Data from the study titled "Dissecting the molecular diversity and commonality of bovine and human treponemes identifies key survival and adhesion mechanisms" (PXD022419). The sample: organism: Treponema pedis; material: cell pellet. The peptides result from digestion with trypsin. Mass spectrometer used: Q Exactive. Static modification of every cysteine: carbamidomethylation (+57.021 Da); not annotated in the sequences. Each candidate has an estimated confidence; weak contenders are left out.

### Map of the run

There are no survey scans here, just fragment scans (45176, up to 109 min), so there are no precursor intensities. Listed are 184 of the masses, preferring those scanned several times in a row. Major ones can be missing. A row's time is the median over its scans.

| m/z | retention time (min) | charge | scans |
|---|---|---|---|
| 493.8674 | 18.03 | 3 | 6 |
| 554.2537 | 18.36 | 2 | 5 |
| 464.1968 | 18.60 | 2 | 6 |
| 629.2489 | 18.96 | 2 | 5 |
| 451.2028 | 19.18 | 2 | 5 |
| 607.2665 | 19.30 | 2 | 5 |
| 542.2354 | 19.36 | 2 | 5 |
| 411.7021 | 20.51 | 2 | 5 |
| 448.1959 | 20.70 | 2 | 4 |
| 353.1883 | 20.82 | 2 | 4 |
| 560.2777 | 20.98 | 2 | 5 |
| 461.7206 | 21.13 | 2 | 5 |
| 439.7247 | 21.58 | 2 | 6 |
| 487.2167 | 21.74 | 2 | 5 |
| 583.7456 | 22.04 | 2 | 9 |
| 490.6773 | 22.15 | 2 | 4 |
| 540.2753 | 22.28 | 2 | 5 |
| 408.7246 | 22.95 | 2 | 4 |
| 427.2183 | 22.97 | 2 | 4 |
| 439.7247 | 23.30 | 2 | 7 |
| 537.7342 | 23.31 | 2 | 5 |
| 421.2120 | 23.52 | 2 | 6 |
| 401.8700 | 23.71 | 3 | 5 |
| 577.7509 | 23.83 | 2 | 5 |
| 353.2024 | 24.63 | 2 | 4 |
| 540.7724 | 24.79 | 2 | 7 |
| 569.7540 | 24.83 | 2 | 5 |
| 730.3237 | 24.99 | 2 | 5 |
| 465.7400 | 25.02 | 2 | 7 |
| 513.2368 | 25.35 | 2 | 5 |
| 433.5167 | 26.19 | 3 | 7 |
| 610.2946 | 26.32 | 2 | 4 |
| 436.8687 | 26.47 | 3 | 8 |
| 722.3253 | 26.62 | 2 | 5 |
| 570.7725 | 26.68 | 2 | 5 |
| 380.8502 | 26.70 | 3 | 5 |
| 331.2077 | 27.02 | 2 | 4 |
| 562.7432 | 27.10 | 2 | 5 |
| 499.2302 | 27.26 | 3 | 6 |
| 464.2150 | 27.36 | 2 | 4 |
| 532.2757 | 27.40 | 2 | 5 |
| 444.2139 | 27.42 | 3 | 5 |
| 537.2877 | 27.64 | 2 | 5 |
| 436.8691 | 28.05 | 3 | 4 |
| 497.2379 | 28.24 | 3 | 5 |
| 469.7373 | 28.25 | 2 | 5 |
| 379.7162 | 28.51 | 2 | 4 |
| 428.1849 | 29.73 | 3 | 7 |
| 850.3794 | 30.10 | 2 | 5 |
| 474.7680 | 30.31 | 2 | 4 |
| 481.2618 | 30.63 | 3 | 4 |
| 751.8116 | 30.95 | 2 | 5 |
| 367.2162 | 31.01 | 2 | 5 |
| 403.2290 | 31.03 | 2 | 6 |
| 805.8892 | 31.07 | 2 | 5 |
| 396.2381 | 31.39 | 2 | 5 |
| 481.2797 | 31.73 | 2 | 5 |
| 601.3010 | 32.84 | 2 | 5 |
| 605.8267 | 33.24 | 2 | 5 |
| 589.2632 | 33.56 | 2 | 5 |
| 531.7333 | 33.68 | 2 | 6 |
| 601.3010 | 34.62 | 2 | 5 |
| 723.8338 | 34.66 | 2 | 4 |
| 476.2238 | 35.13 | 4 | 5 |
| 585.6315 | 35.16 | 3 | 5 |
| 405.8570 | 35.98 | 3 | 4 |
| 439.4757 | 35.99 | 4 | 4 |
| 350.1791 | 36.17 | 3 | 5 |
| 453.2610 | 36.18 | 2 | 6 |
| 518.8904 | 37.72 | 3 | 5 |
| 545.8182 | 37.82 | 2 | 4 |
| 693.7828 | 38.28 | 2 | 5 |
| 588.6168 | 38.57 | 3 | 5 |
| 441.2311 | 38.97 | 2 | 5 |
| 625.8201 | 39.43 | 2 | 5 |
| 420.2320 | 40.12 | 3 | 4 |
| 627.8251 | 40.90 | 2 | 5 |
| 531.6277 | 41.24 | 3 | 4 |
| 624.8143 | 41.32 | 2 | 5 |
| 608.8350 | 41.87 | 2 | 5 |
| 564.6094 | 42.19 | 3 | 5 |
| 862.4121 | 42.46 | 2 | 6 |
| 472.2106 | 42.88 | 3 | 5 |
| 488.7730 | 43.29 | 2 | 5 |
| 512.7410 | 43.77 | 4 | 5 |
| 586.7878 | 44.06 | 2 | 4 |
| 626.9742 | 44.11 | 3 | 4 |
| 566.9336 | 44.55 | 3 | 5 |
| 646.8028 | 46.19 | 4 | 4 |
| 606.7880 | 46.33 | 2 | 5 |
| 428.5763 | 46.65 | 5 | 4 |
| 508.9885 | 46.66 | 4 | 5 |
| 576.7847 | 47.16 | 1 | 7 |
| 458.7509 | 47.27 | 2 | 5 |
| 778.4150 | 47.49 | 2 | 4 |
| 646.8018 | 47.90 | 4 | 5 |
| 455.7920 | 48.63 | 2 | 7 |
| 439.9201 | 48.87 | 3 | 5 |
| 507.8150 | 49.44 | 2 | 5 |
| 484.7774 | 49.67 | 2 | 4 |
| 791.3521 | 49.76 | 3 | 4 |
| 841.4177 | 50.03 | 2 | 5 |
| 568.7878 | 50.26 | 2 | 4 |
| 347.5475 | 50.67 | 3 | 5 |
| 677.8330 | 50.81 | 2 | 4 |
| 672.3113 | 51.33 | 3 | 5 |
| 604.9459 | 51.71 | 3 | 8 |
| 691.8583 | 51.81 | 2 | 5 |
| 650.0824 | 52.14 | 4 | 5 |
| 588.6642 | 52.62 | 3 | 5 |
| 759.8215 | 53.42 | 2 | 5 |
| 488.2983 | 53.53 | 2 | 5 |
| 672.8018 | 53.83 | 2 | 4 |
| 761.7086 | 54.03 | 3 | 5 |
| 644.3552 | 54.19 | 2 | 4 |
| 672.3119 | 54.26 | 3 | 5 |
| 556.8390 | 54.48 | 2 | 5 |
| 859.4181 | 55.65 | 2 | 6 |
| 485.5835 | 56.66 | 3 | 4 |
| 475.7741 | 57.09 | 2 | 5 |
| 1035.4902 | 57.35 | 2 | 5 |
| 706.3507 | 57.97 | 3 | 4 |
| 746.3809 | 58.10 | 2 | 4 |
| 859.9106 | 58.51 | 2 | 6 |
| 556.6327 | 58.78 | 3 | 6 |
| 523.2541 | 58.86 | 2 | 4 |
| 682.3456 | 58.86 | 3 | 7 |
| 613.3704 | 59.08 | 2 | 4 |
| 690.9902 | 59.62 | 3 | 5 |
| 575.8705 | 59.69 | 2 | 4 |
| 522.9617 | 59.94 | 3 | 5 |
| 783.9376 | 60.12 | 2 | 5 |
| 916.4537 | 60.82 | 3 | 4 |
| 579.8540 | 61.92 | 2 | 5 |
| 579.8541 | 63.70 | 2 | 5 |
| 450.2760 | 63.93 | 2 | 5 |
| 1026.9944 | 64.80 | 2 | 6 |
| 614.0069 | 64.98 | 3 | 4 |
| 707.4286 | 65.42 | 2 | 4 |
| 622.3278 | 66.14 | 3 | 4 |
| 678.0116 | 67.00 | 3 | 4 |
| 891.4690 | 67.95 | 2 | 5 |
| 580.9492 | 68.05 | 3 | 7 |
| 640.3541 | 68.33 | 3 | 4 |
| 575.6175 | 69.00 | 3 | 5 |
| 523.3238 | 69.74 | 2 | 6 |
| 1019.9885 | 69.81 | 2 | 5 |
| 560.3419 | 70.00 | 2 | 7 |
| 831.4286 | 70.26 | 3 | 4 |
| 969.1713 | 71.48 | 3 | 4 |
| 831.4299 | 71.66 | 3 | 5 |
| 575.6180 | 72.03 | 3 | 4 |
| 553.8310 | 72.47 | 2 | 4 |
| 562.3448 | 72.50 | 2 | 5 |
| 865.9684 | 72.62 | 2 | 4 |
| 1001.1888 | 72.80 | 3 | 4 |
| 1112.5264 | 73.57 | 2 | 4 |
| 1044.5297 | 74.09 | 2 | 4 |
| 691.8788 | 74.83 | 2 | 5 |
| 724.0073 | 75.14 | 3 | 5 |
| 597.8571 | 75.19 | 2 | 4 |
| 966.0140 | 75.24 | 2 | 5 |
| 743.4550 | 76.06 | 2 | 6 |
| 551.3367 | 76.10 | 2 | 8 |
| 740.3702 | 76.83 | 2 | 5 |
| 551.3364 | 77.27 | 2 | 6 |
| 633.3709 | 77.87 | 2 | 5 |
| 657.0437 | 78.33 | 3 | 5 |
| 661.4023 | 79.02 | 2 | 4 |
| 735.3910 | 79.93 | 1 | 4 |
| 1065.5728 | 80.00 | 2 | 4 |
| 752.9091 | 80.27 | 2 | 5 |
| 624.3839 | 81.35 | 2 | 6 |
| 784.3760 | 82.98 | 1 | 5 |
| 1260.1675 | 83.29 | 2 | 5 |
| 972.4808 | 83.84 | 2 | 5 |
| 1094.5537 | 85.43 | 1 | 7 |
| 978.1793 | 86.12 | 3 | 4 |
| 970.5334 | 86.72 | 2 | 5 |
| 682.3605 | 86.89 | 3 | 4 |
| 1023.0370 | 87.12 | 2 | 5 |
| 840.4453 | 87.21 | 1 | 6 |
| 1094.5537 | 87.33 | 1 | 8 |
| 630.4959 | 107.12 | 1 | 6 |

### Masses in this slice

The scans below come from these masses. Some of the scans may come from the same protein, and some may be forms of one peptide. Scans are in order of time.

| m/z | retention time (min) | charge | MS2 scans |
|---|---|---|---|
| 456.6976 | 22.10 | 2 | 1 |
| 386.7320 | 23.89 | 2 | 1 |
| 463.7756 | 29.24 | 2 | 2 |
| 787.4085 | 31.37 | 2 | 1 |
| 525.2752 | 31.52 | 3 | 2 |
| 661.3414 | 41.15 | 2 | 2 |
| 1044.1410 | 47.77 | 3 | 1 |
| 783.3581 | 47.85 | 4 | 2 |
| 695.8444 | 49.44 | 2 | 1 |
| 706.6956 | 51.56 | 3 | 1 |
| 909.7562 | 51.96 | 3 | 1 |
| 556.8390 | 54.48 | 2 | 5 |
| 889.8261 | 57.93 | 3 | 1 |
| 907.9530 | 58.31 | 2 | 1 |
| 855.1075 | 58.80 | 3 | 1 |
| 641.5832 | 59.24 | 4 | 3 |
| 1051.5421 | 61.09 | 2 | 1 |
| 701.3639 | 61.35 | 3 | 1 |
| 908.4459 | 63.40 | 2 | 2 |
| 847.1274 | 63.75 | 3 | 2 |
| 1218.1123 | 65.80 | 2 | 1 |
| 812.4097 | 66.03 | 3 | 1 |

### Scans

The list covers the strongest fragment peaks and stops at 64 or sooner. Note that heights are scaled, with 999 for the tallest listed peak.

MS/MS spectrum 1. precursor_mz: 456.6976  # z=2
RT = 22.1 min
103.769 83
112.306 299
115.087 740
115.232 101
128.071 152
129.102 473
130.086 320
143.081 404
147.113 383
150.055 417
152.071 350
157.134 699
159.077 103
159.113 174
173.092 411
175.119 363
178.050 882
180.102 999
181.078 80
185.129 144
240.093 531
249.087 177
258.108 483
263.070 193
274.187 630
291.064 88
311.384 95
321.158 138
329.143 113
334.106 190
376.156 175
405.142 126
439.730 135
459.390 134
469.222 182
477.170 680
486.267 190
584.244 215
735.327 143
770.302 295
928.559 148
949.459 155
Top hit: AAADDMYR [0.65] / none of these [0.35]
Assignments: 175.12: y1, 469.22: y3, 584.24: y4, 770.30: y6, 143.08: b2, 329.14: b4, 321.16: y2-NH3, 115.09: a2

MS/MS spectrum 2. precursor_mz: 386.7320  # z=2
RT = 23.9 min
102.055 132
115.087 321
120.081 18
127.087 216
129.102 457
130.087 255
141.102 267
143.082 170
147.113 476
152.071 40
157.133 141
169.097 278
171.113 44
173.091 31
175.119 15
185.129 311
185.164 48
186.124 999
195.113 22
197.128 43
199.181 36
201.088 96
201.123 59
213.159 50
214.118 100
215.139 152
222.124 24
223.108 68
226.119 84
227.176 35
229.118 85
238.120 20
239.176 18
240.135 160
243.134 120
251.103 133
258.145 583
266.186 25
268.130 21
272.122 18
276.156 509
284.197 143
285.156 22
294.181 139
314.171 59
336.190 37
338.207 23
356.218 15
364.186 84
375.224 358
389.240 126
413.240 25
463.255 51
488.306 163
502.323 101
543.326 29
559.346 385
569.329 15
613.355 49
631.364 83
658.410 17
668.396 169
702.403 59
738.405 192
Top hit: NVALVEK [0.99]
Assignments: 147.11: y1, 276.16: y2, 375.22: y3, 488.31: y4, 559.35: y5, 658.41: y6, 214.12: b2, 285.16: b3, 129.10: y1-H2O, 130.09: y1-NH3, 258.15: y2-H2O, 268.13: b3-NH3, 186.12: a2, 157.13: internal AL-CO, 171.11: internal VA, 185.13: internal AL, 185.16: internal LV-CO, 201.12: internal VE-CO, 213.16: internal LV, 229.12: internal VE, 284.20: internal VAL, 413.24: internal ALVE, 102.06: E immonium

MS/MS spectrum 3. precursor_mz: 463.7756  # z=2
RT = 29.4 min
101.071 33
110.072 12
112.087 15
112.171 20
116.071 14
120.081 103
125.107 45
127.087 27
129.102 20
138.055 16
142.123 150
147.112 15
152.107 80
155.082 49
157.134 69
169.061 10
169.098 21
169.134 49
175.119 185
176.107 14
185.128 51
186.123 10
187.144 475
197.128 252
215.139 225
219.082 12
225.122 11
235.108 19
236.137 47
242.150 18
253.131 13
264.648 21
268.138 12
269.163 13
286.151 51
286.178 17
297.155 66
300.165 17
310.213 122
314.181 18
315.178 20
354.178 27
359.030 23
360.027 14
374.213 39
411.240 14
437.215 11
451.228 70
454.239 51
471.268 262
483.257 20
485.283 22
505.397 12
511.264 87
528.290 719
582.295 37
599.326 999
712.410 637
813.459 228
Top hit: LTLAGPAQR [0.99]
Assignments: 175.12: y1, 374.21: y3, 471.27: y4, 236.14: y4^2+, 528.29: y5, 264.65: y5^2+, 599.33: y6, 300.17: y6^2+, 712.41: y7, 813.46: y8, 215.14: b2, 286.15: y2-NH3, 454.24: y4-NH3, 511.26: y5-NH3, 582.30: y6-NH3, 197.13: b2-H2O, 310.21: b3-H2O, 187.14: a2, 127.09: internal GP-CO, 155.08: internal GP, 157.13: internal LA-CO, 169.10: internal PA, 185.13: internal LA, 242.15: internal LAG, 286.18: internal TLA, 297.16: internal PAQ, 354.18: internal GPAQ, 101.07: Q immonium, 112.09: R-NH3 immonium

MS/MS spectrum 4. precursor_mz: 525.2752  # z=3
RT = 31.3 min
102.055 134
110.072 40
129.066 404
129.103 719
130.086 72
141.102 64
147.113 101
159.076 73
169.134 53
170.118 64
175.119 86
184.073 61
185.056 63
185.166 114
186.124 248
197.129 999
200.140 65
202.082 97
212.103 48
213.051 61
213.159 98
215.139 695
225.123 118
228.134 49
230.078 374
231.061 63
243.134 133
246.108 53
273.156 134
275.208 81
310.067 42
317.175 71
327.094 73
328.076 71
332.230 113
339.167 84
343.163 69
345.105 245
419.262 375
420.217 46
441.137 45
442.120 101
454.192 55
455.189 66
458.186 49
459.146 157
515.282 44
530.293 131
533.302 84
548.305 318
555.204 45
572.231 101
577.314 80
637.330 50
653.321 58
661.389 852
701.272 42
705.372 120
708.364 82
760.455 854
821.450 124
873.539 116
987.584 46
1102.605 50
Top hit: EINDDNIVLESGKK [0.99]
Assignments: 147.11: y1, 275.21: y2, 332.23: y3, 419.26: y4, 548.31: y5, 661.39: y6, 760.46: y7, 873.54: y8, 987.58: y9, 1102.61: y10, 243.13: b2, 701.27: b6, 129.10: y1-H2O, 130.09: y1-NH3, 530.29: y5-H2O, 225.12: b2-H2O, 339.17: b3-H2O, 454.19: b4-H2O, 102.06: a1, 215.14: a2, 185.17: internal IV-CO, 186.12: internal GK, 200.14: internal IN-CO, 202.08: internal ND-CO, 213.16: internal IV, 228.13: internal IN, 230.08: internal ND, 231.06: internal DD, 273.16: internal SGK, 343.16: internal IND, 345.11: internal NDD, 458.19: internal INDD, 459.15: internal NDDN

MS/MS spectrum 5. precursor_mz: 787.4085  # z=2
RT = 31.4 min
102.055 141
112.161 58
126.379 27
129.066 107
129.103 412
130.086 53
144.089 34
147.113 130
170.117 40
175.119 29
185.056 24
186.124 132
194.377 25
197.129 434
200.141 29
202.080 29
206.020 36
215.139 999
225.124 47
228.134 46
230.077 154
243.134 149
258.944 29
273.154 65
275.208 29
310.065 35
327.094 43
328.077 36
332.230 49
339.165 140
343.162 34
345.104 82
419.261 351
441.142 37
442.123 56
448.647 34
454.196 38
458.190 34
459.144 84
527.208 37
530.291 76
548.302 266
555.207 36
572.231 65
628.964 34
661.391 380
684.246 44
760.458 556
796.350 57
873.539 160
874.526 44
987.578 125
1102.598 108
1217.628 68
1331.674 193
Same neutral mass as scan 4, at another charge and at about the same time. Shared peaks include scan 4's y3, y4, y5, y6, y7, y8, y9 and y10.
Top hit: EINDDNIVLESGKK [0.99]
Assignments: 147.11: y1, 275.21: y2, 332.23: y3, 419.26: y4, 548.30: y5, 661.39: y6, 760.46: y7, 873.54: y8, 987.58: y9, 1102.60: y10, 1217.63: y11, 1331.67: y12, 243.13: b2, 129.10: y1-H2O, 130.09: y1-NH3, 530.29: y5-H2O, 225.12: b2-H2O, 339.17: b3-H2O, 454.20: b4-H2O, 684.25: b6-NH3, 796.35: b7-H2O, 102.06: a1, 215.14: a2, 186.12: internal GK, 200.14: internal IN-CO, 202.08: internal ND-CO, 228.13: internal IN, 230.08: internal ND, 273.15: internal SGK, 343.16: internal IND, 345.10: internal NDD, 458.19: internal INDD, 459.14: internal NDDN

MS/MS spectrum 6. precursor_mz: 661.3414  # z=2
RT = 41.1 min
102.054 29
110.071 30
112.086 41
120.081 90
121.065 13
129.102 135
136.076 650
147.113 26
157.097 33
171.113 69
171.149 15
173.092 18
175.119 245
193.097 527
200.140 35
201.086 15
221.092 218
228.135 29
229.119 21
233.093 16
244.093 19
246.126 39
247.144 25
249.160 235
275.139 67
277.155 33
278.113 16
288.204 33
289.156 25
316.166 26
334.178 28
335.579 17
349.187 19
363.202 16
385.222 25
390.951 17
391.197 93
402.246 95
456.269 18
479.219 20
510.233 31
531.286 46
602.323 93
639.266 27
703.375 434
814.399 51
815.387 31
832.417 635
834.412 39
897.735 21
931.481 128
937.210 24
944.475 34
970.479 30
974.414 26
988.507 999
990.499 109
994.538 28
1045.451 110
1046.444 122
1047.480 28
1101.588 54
Top hit: GYIGVETAENLR [0.99]
Assignments: 175.12: y1, 288.20: y2, 402.25: y3, 531.29: y4, 602.32: y5, 703.38: y6, 832.42: y7, 931.48: y8, 988.51: y9, 1101.59: y10, 221.09: b2, 334.18: b3, 391.20: b4, 385.22: y3-NH3, 814.40: y7-H2O, 815.39: y7-NH3, 316.17: b3-H2O, 193.10: a2, 363.20: a4, 129.10: internal GV-CO, 157.10: internal GV, 171.11: internal IG, 173.09: internal TA, 200.14: internal NL-CO, 201.09: internal AE, 228.14: internal NL, 229.12: internal VE, 244.09: internal EN, 249.16: internal YI-CO, 277.16: internal YI, 102.05: E immonium, 112.09: R-NH3 immonium, 136.08: Y immonium

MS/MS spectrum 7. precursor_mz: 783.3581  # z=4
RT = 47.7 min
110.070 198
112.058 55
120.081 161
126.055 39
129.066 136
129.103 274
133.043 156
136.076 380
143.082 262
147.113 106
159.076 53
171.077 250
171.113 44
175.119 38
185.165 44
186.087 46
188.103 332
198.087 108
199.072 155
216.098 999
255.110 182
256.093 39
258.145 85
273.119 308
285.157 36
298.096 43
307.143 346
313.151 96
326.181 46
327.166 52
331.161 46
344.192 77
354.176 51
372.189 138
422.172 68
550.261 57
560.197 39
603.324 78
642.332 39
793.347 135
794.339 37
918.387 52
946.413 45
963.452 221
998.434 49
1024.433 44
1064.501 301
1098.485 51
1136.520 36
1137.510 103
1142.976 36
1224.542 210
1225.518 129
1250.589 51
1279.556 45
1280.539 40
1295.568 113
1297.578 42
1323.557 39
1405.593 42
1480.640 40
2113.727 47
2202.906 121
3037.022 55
Top hit: NTGVIGSSVIHCFDYNAACTGLNEKDCK [0.99]
Assignments: 147.11: y1, 307.14: y2, 422.17: y3, 550.26: y4, 793.35: y6, 963.45: y8, 1064.50: y9, 1224.54: y10, 1295.57: y11, 1480.64: y13, 2202.91: y18, 1323.56: y23^2+, 216.10: b2, 273.12: b3, 372.19: b4, 129.10: y1-H2O, 946.41: y8-NH3, 1024.43: y17-H2O^2+, 198.09: b2-H2O, 199.07: b2-NH3, 255.11: b3-H2O, 256.09: b3-NH3, 354.18: b4-H2O, 188.10: a2, 344.19: a4, 143.08: internal AA, 159.08: internal TG, 171.11: internal IG, 186.09: internal NA, 258.15: internal EK, 285.16: internal GLN, 298.10: internal HC, 331.16: internal GSSV, 110.07: H immonium, 120.08: F immonium, 133.04: C(cam) immonium, 136.08: Y immonium

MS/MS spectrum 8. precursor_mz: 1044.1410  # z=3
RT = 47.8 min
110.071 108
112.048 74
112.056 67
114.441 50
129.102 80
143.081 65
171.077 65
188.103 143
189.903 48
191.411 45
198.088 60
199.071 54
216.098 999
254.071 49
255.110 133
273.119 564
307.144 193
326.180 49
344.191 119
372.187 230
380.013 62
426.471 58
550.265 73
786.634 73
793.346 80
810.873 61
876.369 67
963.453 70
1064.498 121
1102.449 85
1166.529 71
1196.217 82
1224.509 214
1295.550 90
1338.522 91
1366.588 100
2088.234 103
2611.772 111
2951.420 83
The same neutral mass as scan 7, at another charge and at about the same time. Shared peaks include that scan's b3, b4, y2, y4, y6, y8, y9 and y11.
Top hit: NTGVIGSSVIHCFDYNAACTGLNEKDCK [0.90]
Assignments: 307.14: y2, 550.27: y4, 793.35: y6, 963.45: y8, 1064.50: y9, 1295.55: y11, 1366.59: y12, 216.10: b2, 273.12: b3, 372.19: b4, 129.10: y1-H2O, 198.09: b2-H2O, 199.07: b2-NH3, 255.11: b3-H2O, 188.10: a2, 344.19: a4, 143.08: internal AA, 110.07: H immonium

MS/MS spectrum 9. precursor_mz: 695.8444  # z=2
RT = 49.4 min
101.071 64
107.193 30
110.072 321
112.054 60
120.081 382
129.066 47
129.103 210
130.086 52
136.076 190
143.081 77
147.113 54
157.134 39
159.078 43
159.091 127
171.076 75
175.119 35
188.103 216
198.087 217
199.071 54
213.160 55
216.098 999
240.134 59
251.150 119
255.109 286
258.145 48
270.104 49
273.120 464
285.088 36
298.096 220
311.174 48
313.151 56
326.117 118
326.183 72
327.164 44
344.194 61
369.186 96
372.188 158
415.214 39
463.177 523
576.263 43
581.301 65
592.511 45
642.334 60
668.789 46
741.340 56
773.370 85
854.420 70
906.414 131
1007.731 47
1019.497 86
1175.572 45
Relative to scan 8, the neutral mass is about 1739.73 Da lighter. Shared peaks include scan 8's b2, b3 and b4.
Top hit: NTGVIGSSVIHCF [0.99]
Assignments: 326.12: y2, 463.18: y3, 576.26: y4, 906.41: y8, 1019.50: y9, 216.10: b2, 273.12: b3, 372.19: b4, 198.09: b2-H2O, 199.07: b2-NH3, 255.11: b3-H2O, 188.10: a2, 344.19: a4, 159.08: internal TG, 213.16: internal VI, 240.13: internal TGV-H2O, 251.15: internal IH, 258.15: internal TGV, 270.10: internal HC-CO, 298.10: internal HC, 110.07: H immonium, 120.08: F immonium

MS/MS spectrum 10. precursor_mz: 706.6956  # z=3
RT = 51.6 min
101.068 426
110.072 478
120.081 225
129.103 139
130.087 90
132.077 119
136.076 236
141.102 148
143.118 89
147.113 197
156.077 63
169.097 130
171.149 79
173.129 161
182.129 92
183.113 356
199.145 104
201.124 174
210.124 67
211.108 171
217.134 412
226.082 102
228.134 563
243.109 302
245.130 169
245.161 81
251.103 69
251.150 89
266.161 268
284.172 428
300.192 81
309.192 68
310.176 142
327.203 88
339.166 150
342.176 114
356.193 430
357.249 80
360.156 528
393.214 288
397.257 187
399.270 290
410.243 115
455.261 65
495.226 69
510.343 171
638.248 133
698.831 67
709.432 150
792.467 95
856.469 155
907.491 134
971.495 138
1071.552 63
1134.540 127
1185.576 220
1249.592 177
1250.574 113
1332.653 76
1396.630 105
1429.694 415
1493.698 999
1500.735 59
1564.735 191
Top hit: LNQVVAPFDYDM[Oxidation]AQLLHK [0.99]
Assignments: 147.11: y1, 284.17: y2, 397.26: y3, 510.34: y4, 709.43: y6, 856.47: y7, 971.50: y8, 1134.54: y9, 1249.59: y10, 1396.63: y11, 698.83: y11^2+, 1493.70: y12, 1564.74: y13, 228.13: b2, 356.19: b3, 455.26: b4, 129.10: y1-H2O, 130.09: y1-NH3, 266.16: y2-H2O, 792.47: y7-CH4SO, 1332.65: y11-CH4SO, 210.12: b2-H2O, 211.11: b2-NH3, 339.17: b3-NH3, 141.10: internal AP-CO, 169.10: internal AP, 171.15: internal VV-CO, 199.15: internal VV, 217.13: internal PF-CO, 243.11: internal NQ, 245.13: internal PF, 251.15: internal LH, 327.20: internal QVV, 342.18: internal NQV, 360.16: internal PFD, 638.25: internal PFDYD, 110.07: H immonium, 120.08: F immonium, 136.08: Y immonium

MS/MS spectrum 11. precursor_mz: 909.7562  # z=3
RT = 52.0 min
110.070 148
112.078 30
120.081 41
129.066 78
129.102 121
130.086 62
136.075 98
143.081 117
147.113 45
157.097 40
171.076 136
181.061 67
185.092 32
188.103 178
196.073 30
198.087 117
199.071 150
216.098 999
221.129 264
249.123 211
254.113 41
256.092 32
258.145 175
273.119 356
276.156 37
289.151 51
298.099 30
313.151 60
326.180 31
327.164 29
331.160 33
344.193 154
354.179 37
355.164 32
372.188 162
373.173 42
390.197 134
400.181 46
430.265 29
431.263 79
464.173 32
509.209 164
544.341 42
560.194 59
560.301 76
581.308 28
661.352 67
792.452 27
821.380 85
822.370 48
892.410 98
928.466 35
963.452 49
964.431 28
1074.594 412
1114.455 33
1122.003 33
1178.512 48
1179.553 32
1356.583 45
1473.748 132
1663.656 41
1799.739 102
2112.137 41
Relative to scan 8, the neutral mass is about 403.15 Da lighter. Recurring here: that scan's b2, b3 and b4. Shifted by that mass: scan 8's y4 to 147.11 (y1 here), y6 to 390.20 (y3 here), y8 to 560.30 (y5 here), y9 to 661.35 (y6 here), y11 to 892.41 (y8 here).
Top hit: NTGVIGSSVIHCFDYNAACTGLNEK [0.99]
Assignments: 147.11: y1, 276.16: y2, 390.20: y3, 560.30: y5, 661.35: y6, 821.38: y7, 892.41: y8, 963.45: y9, 1799.74: y15, 1122.00: y20^2+, 216.10: b2, 273.12: b3, 372.19: b4, 129.10: y1-H2O, 130.09: y1-NH3, 258.15: y2-H2O, 373.17: y3-NH3, 198.09: b2-H2O, 199.07: b2-NH3, 256.09: b3-NH3, 354.18: b4-H2O, 355.16: b4-NH3, 188.10: a2, 344.19: a4, 143.08: internal AA, 157.10: internal GV, 298.10: internal HC, 331.16: internal GSSV, 560.19: internal HCFD, 110.07: H immonium, 120.08: F immonium, 136.08: Y immonium

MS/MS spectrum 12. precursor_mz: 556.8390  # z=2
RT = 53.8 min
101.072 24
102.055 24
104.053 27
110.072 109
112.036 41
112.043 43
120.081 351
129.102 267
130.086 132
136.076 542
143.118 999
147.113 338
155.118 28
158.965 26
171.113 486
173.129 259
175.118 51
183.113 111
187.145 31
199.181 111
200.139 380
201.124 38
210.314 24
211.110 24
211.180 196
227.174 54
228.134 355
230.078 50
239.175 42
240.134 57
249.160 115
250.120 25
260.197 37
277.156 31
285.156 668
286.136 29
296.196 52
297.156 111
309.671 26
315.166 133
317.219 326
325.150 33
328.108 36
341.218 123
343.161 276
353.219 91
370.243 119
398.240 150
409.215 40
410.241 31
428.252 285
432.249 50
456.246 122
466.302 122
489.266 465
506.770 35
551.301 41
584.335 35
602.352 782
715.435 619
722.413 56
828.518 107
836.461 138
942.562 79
Top hit: GLNLILGDGIK [0.99]
Assignments: 147.11: y1, 260.20: y2, 317.22: y3, 432.25: y4, 489.27: y5, 602.35: y6, 715.44: y7, 828.52: y8, 942.56: y9, 171.11: b2, 285.16: b3, 398.24: b4, 129.10: y1-H2O, 130.09: y1-NH3, 584.34: y6-H2O, 143.12: a2, 370.24: a4, 199.18: internal LI-CO, 200.14: internal LN-CO, 227.17: internal LI, 228.13: internal LN, 230.08: internal GDG, 341.22: internal LNL, 343.16: internal LGDG

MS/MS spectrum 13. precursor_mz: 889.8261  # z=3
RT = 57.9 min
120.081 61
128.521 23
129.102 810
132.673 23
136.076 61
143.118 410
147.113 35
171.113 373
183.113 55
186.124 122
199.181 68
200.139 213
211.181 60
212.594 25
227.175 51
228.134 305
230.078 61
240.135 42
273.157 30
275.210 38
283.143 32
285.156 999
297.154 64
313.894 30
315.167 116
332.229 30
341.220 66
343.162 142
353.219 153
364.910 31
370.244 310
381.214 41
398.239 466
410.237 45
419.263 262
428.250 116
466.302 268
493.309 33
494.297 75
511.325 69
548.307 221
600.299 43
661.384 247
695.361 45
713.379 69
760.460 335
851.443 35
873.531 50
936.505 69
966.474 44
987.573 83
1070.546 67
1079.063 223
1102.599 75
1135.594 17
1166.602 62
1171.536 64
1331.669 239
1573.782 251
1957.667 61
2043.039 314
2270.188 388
Against scan 4, the neutral mass is about 1093.65 Da heavier. The peaks in common include that scan's y3, y4, y5, y6, y7, y8, y9 and y10.
Top hit: GLNLILGDGIKEINDDNIVLESGKK [0.99]
Assignments: 147.11: y1, 275.21: y2, 332.23: y3, 419.26: y4, 548.31: y5, 661.38: y6, 760.46: y7, 873.53: y8, 987.57: y9, 494.30: y9^2+, 1102.60: y10, 1331.67: y12, 1573.78: y14, 851.44: y15^2+, 936.51: y17^2+, 1079.06: y20^2+, 2270.19: y21, 1135.59: y21^2+, 171.11: b2, 285.16: b3, 398.24: b4, 511.33: b5, 129.10: y1-H2O, 1070.55: y20-NH3^2+, 381.21: b4-NH3, 493.31: b5-H2O, 143.12: a2, 370.24: a4, 186.12: internal GK, 199.18: internal LI-CO, 200.14: internal LN-CO, 227.18: internal LI, 228.13: internal LN, 230.08: internal ND, 273.16: internal SGK, 341.22: internal LNL, 343.16: internal IND, 428.25: internal GIKE

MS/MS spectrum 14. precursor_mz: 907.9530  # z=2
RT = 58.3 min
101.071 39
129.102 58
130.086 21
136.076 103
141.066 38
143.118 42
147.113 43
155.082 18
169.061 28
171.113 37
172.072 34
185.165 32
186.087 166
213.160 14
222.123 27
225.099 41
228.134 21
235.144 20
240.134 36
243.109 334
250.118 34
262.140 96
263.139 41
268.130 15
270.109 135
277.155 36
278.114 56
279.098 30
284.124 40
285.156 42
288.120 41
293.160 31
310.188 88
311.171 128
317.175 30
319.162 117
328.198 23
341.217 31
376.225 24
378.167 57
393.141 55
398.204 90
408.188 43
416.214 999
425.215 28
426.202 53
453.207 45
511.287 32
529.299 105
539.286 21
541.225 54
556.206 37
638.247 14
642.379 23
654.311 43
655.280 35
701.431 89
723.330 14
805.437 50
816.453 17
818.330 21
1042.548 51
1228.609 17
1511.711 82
Top hit: ANGINYDYVYLIPGDK [0.99]
Assignments: 147.11: y1, 262.14: y2, 319.16: y3, 416.21: y4, 529.30: y5, 642.38: y6, 186.09: b2, 243.11: b3, 129.10: y1-H2O, 130.09: y1-NH3, 398.20: y4-H2O, 511.29: y5-H2O, 169.06: b2-NH3, 225.10: b3-H2O, 453.21: b5-NH3, 143.12: internal GI-CO, 155.08: internal PG, 171.11: internal GI, 172.07: internal NG, 228.13: internal IN, 235.14: internal YV-CO, 250.12: internal NY-CO, 263.14: internal YV, 270.11: internal PGD, 277.16: internal YL, 278.11: internal NY, 279.10: internal YD, 285.16: internal NGI, 376.23: internal VYL, 378.17: internal DYV, 393.14: internal NYD, 426.20: internal YVY, 539.29: internal YVYL, 556.21: internal NYDY, 136.08: Y immonium

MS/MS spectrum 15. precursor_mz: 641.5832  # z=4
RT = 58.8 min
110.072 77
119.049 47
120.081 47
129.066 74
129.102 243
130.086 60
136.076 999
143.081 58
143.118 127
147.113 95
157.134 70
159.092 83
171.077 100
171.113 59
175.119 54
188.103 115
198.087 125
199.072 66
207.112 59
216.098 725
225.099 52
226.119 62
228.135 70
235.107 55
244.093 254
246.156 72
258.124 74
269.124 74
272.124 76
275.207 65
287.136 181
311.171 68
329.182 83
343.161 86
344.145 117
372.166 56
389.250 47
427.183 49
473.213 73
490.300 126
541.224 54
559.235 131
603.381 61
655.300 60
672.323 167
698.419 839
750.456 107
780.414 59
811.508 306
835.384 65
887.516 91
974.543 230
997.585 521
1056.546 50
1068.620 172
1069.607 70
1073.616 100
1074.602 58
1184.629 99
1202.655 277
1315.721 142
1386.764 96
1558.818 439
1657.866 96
Top hit: TNIDDIYAVGDAIEVSHFITNKK [0.99]
Assignments: 147.11: y1, 275.21: y2, 389.25: y3, 490.30: y4, 603.38: y5, 750.46: y6, 887.52: y7, 974.54: y8, 1073.62: y9, 1202.66: y10, 1315.72: y11, 1386.76: y12, 1558.82: y14, 1657.87: y15, 216.10: b2, 329.18: b3, 559.24: b5, 672.32: b6, 835.38: b7, 129.10: y1-H2O, 130.09: y1-NH3, 1184.63: y10-H2O, 198.09: b2-H2O, 199.07: b2-NH3, 311.17: b3-H2O, 427.18: b4-NH3, 541.22: b5-H2O, 655.30: b6-NH3, 188.10: a2, 143.12: internal AV-CO, 171.11: internal AV, 207.11: internal YA-CO, 225.10: internal SH, 228.14: internal NI, 235.11: internal YA, 244.09: internal GDA, 272.12: internal VGD, 343.16: internal NID, 344.15: internal IDD, 372.17: internal SHF, 110.07: H immonium, 120.08: F immonium, 136.08: Y immonium
Likely interfering peptide: NTAWLPLIEAR, 2+, precursor 642.36. Ions: 175.12: y1, 246.16: y2, 287.14: b3, 473.21: b4, 698.42: y6, 811.51: y7, 997.59: y8, 1068.62: y9

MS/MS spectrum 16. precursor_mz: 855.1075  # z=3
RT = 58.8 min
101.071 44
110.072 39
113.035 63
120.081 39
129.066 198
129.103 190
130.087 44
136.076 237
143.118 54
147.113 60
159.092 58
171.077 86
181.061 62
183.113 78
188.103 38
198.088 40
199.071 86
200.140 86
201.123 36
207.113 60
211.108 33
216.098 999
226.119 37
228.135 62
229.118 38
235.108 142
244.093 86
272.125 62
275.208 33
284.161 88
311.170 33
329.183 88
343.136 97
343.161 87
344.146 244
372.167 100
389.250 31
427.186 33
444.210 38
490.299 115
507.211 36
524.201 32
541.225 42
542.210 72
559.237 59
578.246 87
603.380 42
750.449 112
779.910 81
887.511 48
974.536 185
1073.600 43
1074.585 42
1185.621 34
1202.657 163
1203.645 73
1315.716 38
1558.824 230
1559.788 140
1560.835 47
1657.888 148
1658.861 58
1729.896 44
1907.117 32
Same neutral mass as scan 15, at another charge and at about the same time. The peaks in common include scan 15's y6, y7, y8, y9, y10, y11, y14 and y15.
Top hit: TNIDDIYAVGDAIEVSHFITNKK [0.99]
Assignments: 147.11: y1, 275.21: y2, 389.25: y3, 490.30: y4, 603.38: y5, 750.45: y6, 887.51: y7, 974.54: y8, 1073.60: y9, 1202.66: y10, 1315.72: y11, 1558.82: y14, 779.91: y14^2+, 1657.89: y15, 216.10: b2, 329.18: b3, 444.21: b4, 559.24: b5, 129.10: y1-H2O, 130.09: y1-NH3, 1185.62: y10-NH3, 198.09: b2-H2O, 199.07: b2-NH3, 311.17: b3-H2O, 427.19: b4-NH3, 541.23: b5-H2O, 542.21: b5-NH3, 188.10: a2, 200.14: internal NI-CO, 201.12: internal ID-CO, 207.11: internal YA-CO, 228.14: internal NI, 229.12: internal ID, 235.11: internal YA, 244.09: internal GDA, 272.13: internal VGD, 343.16: internal NID, 344.15: internal IDD, 372.17: internal SHF, 507.21: internal DDIY, 110.07: H immonium, 120.08: F immonium, 136.08: Y immonium

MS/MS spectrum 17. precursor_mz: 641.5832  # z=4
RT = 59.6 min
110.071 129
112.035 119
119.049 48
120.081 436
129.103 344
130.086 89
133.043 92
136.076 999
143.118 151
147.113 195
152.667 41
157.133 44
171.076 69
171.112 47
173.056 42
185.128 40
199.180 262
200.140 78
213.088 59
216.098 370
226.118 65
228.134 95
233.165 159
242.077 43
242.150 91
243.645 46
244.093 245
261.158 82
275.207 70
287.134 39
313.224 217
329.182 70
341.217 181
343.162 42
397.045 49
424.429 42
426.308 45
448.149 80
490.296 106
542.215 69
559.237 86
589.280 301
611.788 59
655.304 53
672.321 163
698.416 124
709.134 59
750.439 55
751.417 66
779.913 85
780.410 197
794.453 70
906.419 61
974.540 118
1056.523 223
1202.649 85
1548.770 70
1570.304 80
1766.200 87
The same precursor as scan 15. Shared peaks include scan 15's b5, b6, y1, y2, y4, y6, y8 and y10.
Top hit: TNIDDIYAVGDAIEVSHFITNKK [0.99]
Assignments: 147.11: y1, 275.21: y2, 490.30: y4, 750.44: y6, 974.54: y8, 1202.65: y10, 779.91: y14^2+, 216.10: b2, 329.18: b3, 559.24: b5, 672.32: b6, 906.42: b8, 129.10: y1-H2O, 130.09: y1-NH3, 542.22: b5-NH3, 143.12: internal AV-CO, 157.13: internal AI-CO, 171.11: internal AV, 173.06: internal GD, 185.13: internal AI, 200.14: internal NI-CO, 228.13: internal NI, 233.17: internal FI-CO, 244.09: internal GDA, 261.16: internal FI, 343.16: internal NID, 110.07: H immonium, 120.08: F immonium, 136.08: Y immonium

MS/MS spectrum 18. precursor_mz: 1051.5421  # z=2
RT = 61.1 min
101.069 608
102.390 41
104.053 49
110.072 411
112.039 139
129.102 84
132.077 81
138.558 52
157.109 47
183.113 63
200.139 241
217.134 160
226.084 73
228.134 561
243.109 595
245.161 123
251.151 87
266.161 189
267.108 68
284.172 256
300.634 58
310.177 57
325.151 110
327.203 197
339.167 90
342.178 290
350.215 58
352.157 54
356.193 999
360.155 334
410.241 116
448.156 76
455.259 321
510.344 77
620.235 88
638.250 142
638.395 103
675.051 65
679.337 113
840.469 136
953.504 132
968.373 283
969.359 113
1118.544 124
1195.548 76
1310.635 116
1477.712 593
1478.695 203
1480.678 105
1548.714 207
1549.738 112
Relative to scan 10, the neutral mass is about 16.00 Da lighter. Recurring here: scan 10's b2, b3, b4, y2 and y4. Shifted by that mass: that scan's y7 to 840.47, y9 to 1118.54, y12 to 1477.71.
Top hit: LNQVVAPFDYDMAQLLHK [0.99]
Assignments: 284.17: y2, 510.34: y4, 638.40: y5, 840.47: y7, 1118.54: y9, 1477.71: y12, 228.13: b2, 356.19: b3, 455.26: b4, 129.10: y1-H2O, 266.16: y2-H2O, 339.17: b3-NH3, 200.14: a2, 243.11: internal NQ, 251.15: internal LH, 327.20: internal QVV, 342.18: internal NQV, 360.16: internal PFD, 104.05: M immonium, 110.07: H immonium

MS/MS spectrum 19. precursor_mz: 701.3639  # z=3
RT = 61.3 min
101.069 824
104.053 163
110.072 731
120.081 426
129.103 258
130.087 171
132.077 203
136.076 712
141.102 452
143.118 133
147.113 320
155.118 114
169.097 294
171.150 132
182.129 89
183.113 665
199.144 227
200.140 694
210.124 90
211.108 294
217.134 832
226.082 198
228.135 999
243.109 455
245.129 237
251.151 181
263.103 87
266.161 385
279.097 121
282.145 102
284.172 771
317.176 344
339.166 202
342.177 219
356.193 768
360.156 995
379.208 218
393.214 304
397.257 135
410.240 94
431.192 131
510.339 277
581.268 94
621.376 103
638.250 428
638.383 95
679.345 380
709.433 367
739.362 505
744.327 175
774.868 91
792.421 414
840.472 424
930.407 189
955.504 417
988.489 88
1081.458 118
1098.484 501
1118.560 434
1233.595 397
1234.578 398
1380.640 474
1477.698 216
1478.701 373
Same neutral mass as scan 18, in a different charge state and at about the same time. The peaks in common include that scan's b2, b3, y2, y4, y7, y9 and y12.
Top hit: LNQVVAPFDYDMAQLLHK [0.99]
Assignments: 147.11: y1, 284.17: y2, 397.26: y3, 510.34: y4, 709.43: y6, 840.47: y7, 955.50: y8, 1118.56: y9, 1233.60: y10, 1380.64: y11, 1477.70: y12, 739.36: y12^2+, 774.87: y13^2+, 228.14: b2, 356.19: b3, 129.10: y1-H2O, 130.09: y1-NH3, 266.16: y2-H2O, 621.38: y5-NH3, 210.12: b2-H2O, 211.11: b2-NH3, 339.17: b3-NH3, 200.14: a2, 141.10: internal AP-CO, 169.10: internal AP, 171.15: internal VV-CO, 199.14: internal VV, 217.13: internal PF-CO, 243.11: internal NQ, 245.13: internal PF, 251.15: internal LH, 263.10: internal FD, 279.10: internal DY, 342.18: internal NQV, 360.16: internal PFD, 431.19: internal APFD, 638.25: internal PFDYD, 101.07: Q immonium, 104.05: M immonium, 110.07: H immonium, 120.08: F immonium, 136.08: Y immonium, 1478.70: y12 isotope

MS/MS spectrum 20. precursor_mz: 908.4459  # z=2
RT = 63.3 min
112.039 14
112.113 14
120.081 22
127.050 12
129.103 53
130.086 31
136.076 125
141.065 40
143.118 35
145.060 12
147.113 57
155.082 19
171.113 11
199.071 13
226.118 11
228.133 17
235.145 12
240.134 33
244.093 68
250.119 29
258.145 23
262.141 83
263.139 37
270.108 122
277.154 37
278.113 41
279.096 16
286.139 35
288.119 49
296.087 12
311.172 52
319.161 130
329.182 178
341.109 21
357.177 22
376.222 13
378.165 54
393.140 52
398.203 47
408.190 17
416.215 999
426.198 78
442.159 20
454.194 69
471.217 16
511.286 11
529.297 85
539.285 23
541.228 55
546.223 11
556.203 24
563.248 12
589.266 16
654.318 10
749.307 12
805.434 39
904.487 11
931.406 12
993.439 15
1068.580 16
Relative to scan 14, this peptide measures about 0.99 Da heavier. Shared peaks include that scan's y1, y2, y3, y4 and y5. Moved by the same mass: that scan's b3 to 244.09.
Top hit: AN[Deamidated]GINYDYVYLIPGDK [0.95]
Assignments: 147.11: y1, 262.14: y2, 319.16: y3, 416.22: y4, 529.30: y5, 244.09: b3, 357.18: b4, 471.22: b5, 749.31: b7, 129.10: y1-H2O, 130.09: y1-NH3, 398.20: y4-H2O, 511.29: y5-H2O, 454.19: b5-NH3, 993.44: b9-H2O, 329.18: a4, 143.12: internal GI-CO, 155.08: internal PG, 171.11: internal GI, 228.13: internal IN, 235.15: internal YV-CO, 250.12: internal NY-CO, 263.14: internal YV, 270.11: internal PGD, 277.15: internal YL, 278.11: internal NY, 279.10: internal YD, 286.14: internal N[Deamidated]GI, 376.22: internal VYL, 378.17: internal DYV, 393.14: internal NYD, 442.16: internal YDY, 539.29: internal YVYL, 541.23: internal YDYV, 556.20: internal NYDY, 136.08: Y immonium

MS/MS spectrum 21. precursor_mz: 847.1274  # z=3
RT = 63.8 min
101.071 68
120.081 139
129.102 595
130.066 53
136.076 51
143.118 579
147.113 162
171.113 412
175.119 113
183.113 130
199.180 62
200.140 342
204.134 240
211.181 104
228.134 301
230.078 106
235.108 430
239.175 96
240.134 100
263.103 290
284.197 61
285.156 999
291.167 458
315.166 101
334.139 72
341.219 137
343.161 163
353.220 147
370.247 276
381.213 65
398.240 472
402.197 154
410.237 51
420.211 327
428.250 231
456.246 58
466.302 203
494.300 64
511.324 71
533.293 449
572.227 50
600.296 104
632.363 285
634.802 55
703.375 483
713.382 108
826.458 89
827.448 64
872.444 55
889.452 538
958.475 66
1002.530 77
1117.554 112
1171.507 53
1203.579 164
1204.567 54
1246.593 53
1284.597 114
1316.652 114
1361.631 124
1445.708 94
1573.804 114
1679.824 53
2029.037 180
Against scan 13, the neutral mass is about 128.10 Da lighter. The peaks in common include that scan's b2, b3, b4, b5 and y1. Moved by the same mass: scan 13's y3 to 204.13 (y2 here), y4 to 291.17 (y3 here), y5 to 420.21 (y4 here), y6 to 533.29 (y5 here), y7 to 632.36 (y6 here).
Top hit: GLNLILGDGIKEINDDNIVLESGK [0.99]
Assignments: 147.11: y1, 204.13: y2, 291.17: y3, 420.21: y4, 533.29: y5, 632.36: y6, 1203.58: y11, 1445.71: y13, 1573.80: y14, 958.48: y18^2+, 2029.04: y19, 171.11: b2, 285.16: b3, 398.24: b4, 511.32: b5, 129.10: y1-H2O, 402.20: y4-H2O, 381.21: b4-NH3, 494.30: b5-NH3, 889.45: b17-NH3^2+, 143.12: a2, 370.25: a4, 200.14: internal LN-CO, 228.13: internal LN, 230.08: internal ND, 284.20: internal ILG, 341.22: internal LNL, 343.16: internal IND, 428.25: internal GIKE

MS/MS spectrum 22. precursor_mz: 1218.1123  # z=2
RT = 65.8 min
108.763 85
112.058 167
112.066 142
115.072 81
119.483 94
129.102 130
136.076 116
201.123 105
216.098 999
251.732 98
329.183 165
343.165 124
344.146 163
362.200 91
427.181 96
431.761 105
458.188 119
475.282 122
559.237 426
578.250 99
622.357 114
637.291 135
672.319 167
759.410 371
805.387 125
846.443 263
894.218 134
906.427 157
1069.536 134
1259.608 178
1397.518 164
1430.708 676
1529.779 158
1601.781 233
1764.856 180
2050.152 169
Relative to scan 16, this peptide measures about 128.09 Da lighter. Recurring here: that scan's b2, b3 and b5. Moved by the same mass: scan 16's y4 to 362.20 (y3 here), y5 to 475.28 (y4 here), y6 to 622.36 (y5 here), y7 to 759.41 (y6 here), y8 to 846.44 (y7 here).
Top hit: TNIDDIYAVGDAIEVSHFITNK [0.99]
Assignments: 362.20: y3, 475.28: y4, 622.36: y5, 759.41: y6, 846.44: y7, 1430.71: y13, 1529.78: y14, 216.10: b2, 329.18: b3, 559.24: b5, 672.32: b6, 906.43: b8, 129.10: y1-H2O, 427.18: b4-NH3, 344.15: internal IDD, 458.19: internal NIDD, 136.08: Y immonium

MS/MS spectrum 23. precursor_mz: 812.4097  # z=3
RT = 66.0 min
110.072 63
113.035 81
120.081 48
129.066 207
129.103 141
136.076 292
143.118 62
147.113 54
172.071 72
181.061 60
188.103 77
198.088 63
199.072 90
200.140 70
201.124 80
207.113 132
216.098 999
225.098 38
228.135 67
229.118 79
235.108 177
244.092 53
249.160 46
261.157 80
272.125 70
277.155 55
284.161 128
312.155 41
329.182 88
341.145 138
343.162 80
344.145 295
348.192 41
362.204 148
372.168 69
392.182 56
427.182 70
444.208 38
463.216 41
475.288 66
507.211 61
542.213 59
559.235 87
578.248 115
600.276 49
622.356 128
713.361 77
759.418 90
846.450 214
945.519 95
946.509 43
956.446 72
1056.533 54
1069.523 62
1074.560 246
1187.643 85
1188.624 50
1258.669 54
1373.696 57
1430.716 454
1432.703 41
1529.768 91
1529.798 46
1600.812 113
Same neutral mass as scan 22, at another charge and at about the same time. Recurring here: that scan's b5, y3, y4, y5, y6, y7, y13 and y14.
Top hit: TNIDDIYAVGDAIEVSHFITNK [0.99]
Assignments: 147.11: y1, 261.16: y2, 362.20: y3, 475.29: y4, 622.36: y5, 759.42: y6, 846.45: y7, 945.52: y8, 1074.56: y9, 1187.64: y10, 1258.67: y11, 1373.70: y12, 1430.72: y13, 1529.80: y14, 1600.81: y15, 216.10: b2, 329.18: b3, 444.21: b4, 559.24: b5, 129.10: y1-H2O, 198.09: b2-H2O, 199.07: b2-NH3, 312.16: b3-NH3, 427.18: b4-NH3, 542.21: b5-NH3, 188.10: a2, 200.14: internal NI-CO, 201.12: internal ID-CO, 207.11: internal YA-CO, 225.10: internal SH, 228.14: internal NI, 229.12: internal ID, 235.11: internal YA, 244.09: internal GDA, 249.16: internal IY-CO, 272.13: internal VGD, 277.16: internal IY, 343.16: internal NID, 344.15: internal IDD, 348.19: internal IYA, 372.17: internal SHF, 392.18: internal DIY, 463.22: internal DIYA, 507.21: internal DDIY, 110.07: H immonium, 120.08: F immonium, 136.08: Y immonium

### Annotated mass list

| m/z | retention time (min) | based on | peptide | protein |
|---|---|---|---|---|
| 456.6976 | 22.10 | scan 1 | AAADDMYR (uncertain) | Coenzyme A disulfide reductase (S6A585), if the peptide is right |
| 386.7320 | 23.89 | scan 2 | NVALVEK | Coenzyme A disulfide reductase (S6A585) |
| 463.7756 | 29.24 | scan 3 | LTLAGPAQR | Coenzyme A disulfide reductase (S6A585) |
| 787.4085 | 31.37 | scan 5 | EINDDNIVLESGKK | Coenzyme A disulfide reductase (S6A585) |
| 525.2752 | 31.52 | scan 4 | EINDDNIVLESGKK | Coenzyme A disulfide reductase (S6A585) |
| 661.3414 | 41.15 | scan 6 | GYIGVETAENLR | Coenzyme A disulfide reductase (S6A585) |
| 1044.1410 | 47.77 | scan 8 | NTGVIGSSVIHCFDYNAACTGLNEKDCK | Coenzyme A disulfide reductase (S6A585) |
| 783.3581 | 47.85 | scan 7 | NTGVIGSSVIHCFDYNAACTGLNEKDCK | Coenzyme A disulfide reductase (S6A585) |
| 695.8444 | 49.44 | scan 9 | NTGVIGSSVIHCF | Coenzyme A disulfide reductase (S6A585) |
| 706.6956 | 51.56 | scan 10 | LNQVVAPFDYDM[Oxidation]AQLLHK | Coenzyme A disulfide reductase (S6A585) |
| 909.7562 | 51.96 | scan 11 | NTGVIGSSVIHCFDYNAACTGLNEK | Coenzyme A disulfide reductase (S6A585) |
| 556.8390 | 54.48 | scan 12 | GLNLILGDGIK | Coenzyme A disulfide reductase (S6A585) |
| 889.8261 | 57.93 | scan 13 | GLNLILGDGIKEINDDNIVLESGKK | Coenzyme A disulfide reductase (S6A585) |
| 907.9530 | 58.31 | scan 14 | ANGINYDYVYLIPGDK | Coenzyme A disulfide reductase (S6A585) |
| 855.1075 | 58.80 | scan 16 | TNIDDIYAVGDAIEVSHFITNKK | Coenzyme A disulfide reductase (S6A585) |
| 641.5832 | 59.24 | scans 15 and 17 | TNIDDIYAVGDAIEVSHFITNKK | Coenzyme A disulfide reductase (S6A585) |
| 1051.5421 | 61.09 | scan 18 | LNQVVAPFDYDMAQLLHK | Coenzyme A disulfide reductase (S6A585) |
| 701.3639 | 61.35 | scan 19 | LNQVVAPFDYDMAQLLHK | Coenzyme A disulfide reductase (S6A585) |
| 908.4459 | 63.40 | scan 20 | AN[Deamidated]GINYDYVYLIPGDK | Coenzyme A disulfide reductase (S6A585) |
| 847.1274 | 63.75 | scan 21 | GLNLILGDGIKEINDDNIVLESGK | Coenzyme A disulfide reductase (S6A585) |
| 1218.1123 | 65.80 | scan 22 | TNIDDIYAVGDAIEVSHFITNK | Coenzyme A disulfide reductase (S6A585) |
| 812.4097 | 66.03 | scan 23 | TNIDDIYAVGDAIEVSHFITNK | Coenzyme A disulfide reductase (S6A585) |

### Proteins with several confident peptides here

- Scans 2, 3, 4, 5, 6, 7, 8, 9, 10, 11, 12, 13, 14, 15, 16, 17, 18, 19, 20, 21, 22 and 23: 14 peptides of Coenzyme A disulfide reductase (TPE_2679, S6A585, Treponema pedis). These scans cover residues 162-173, 178-202, 208-232, 272-294, 297-305 and 321-364 of its 565 residues. Scan 1 may belong here too.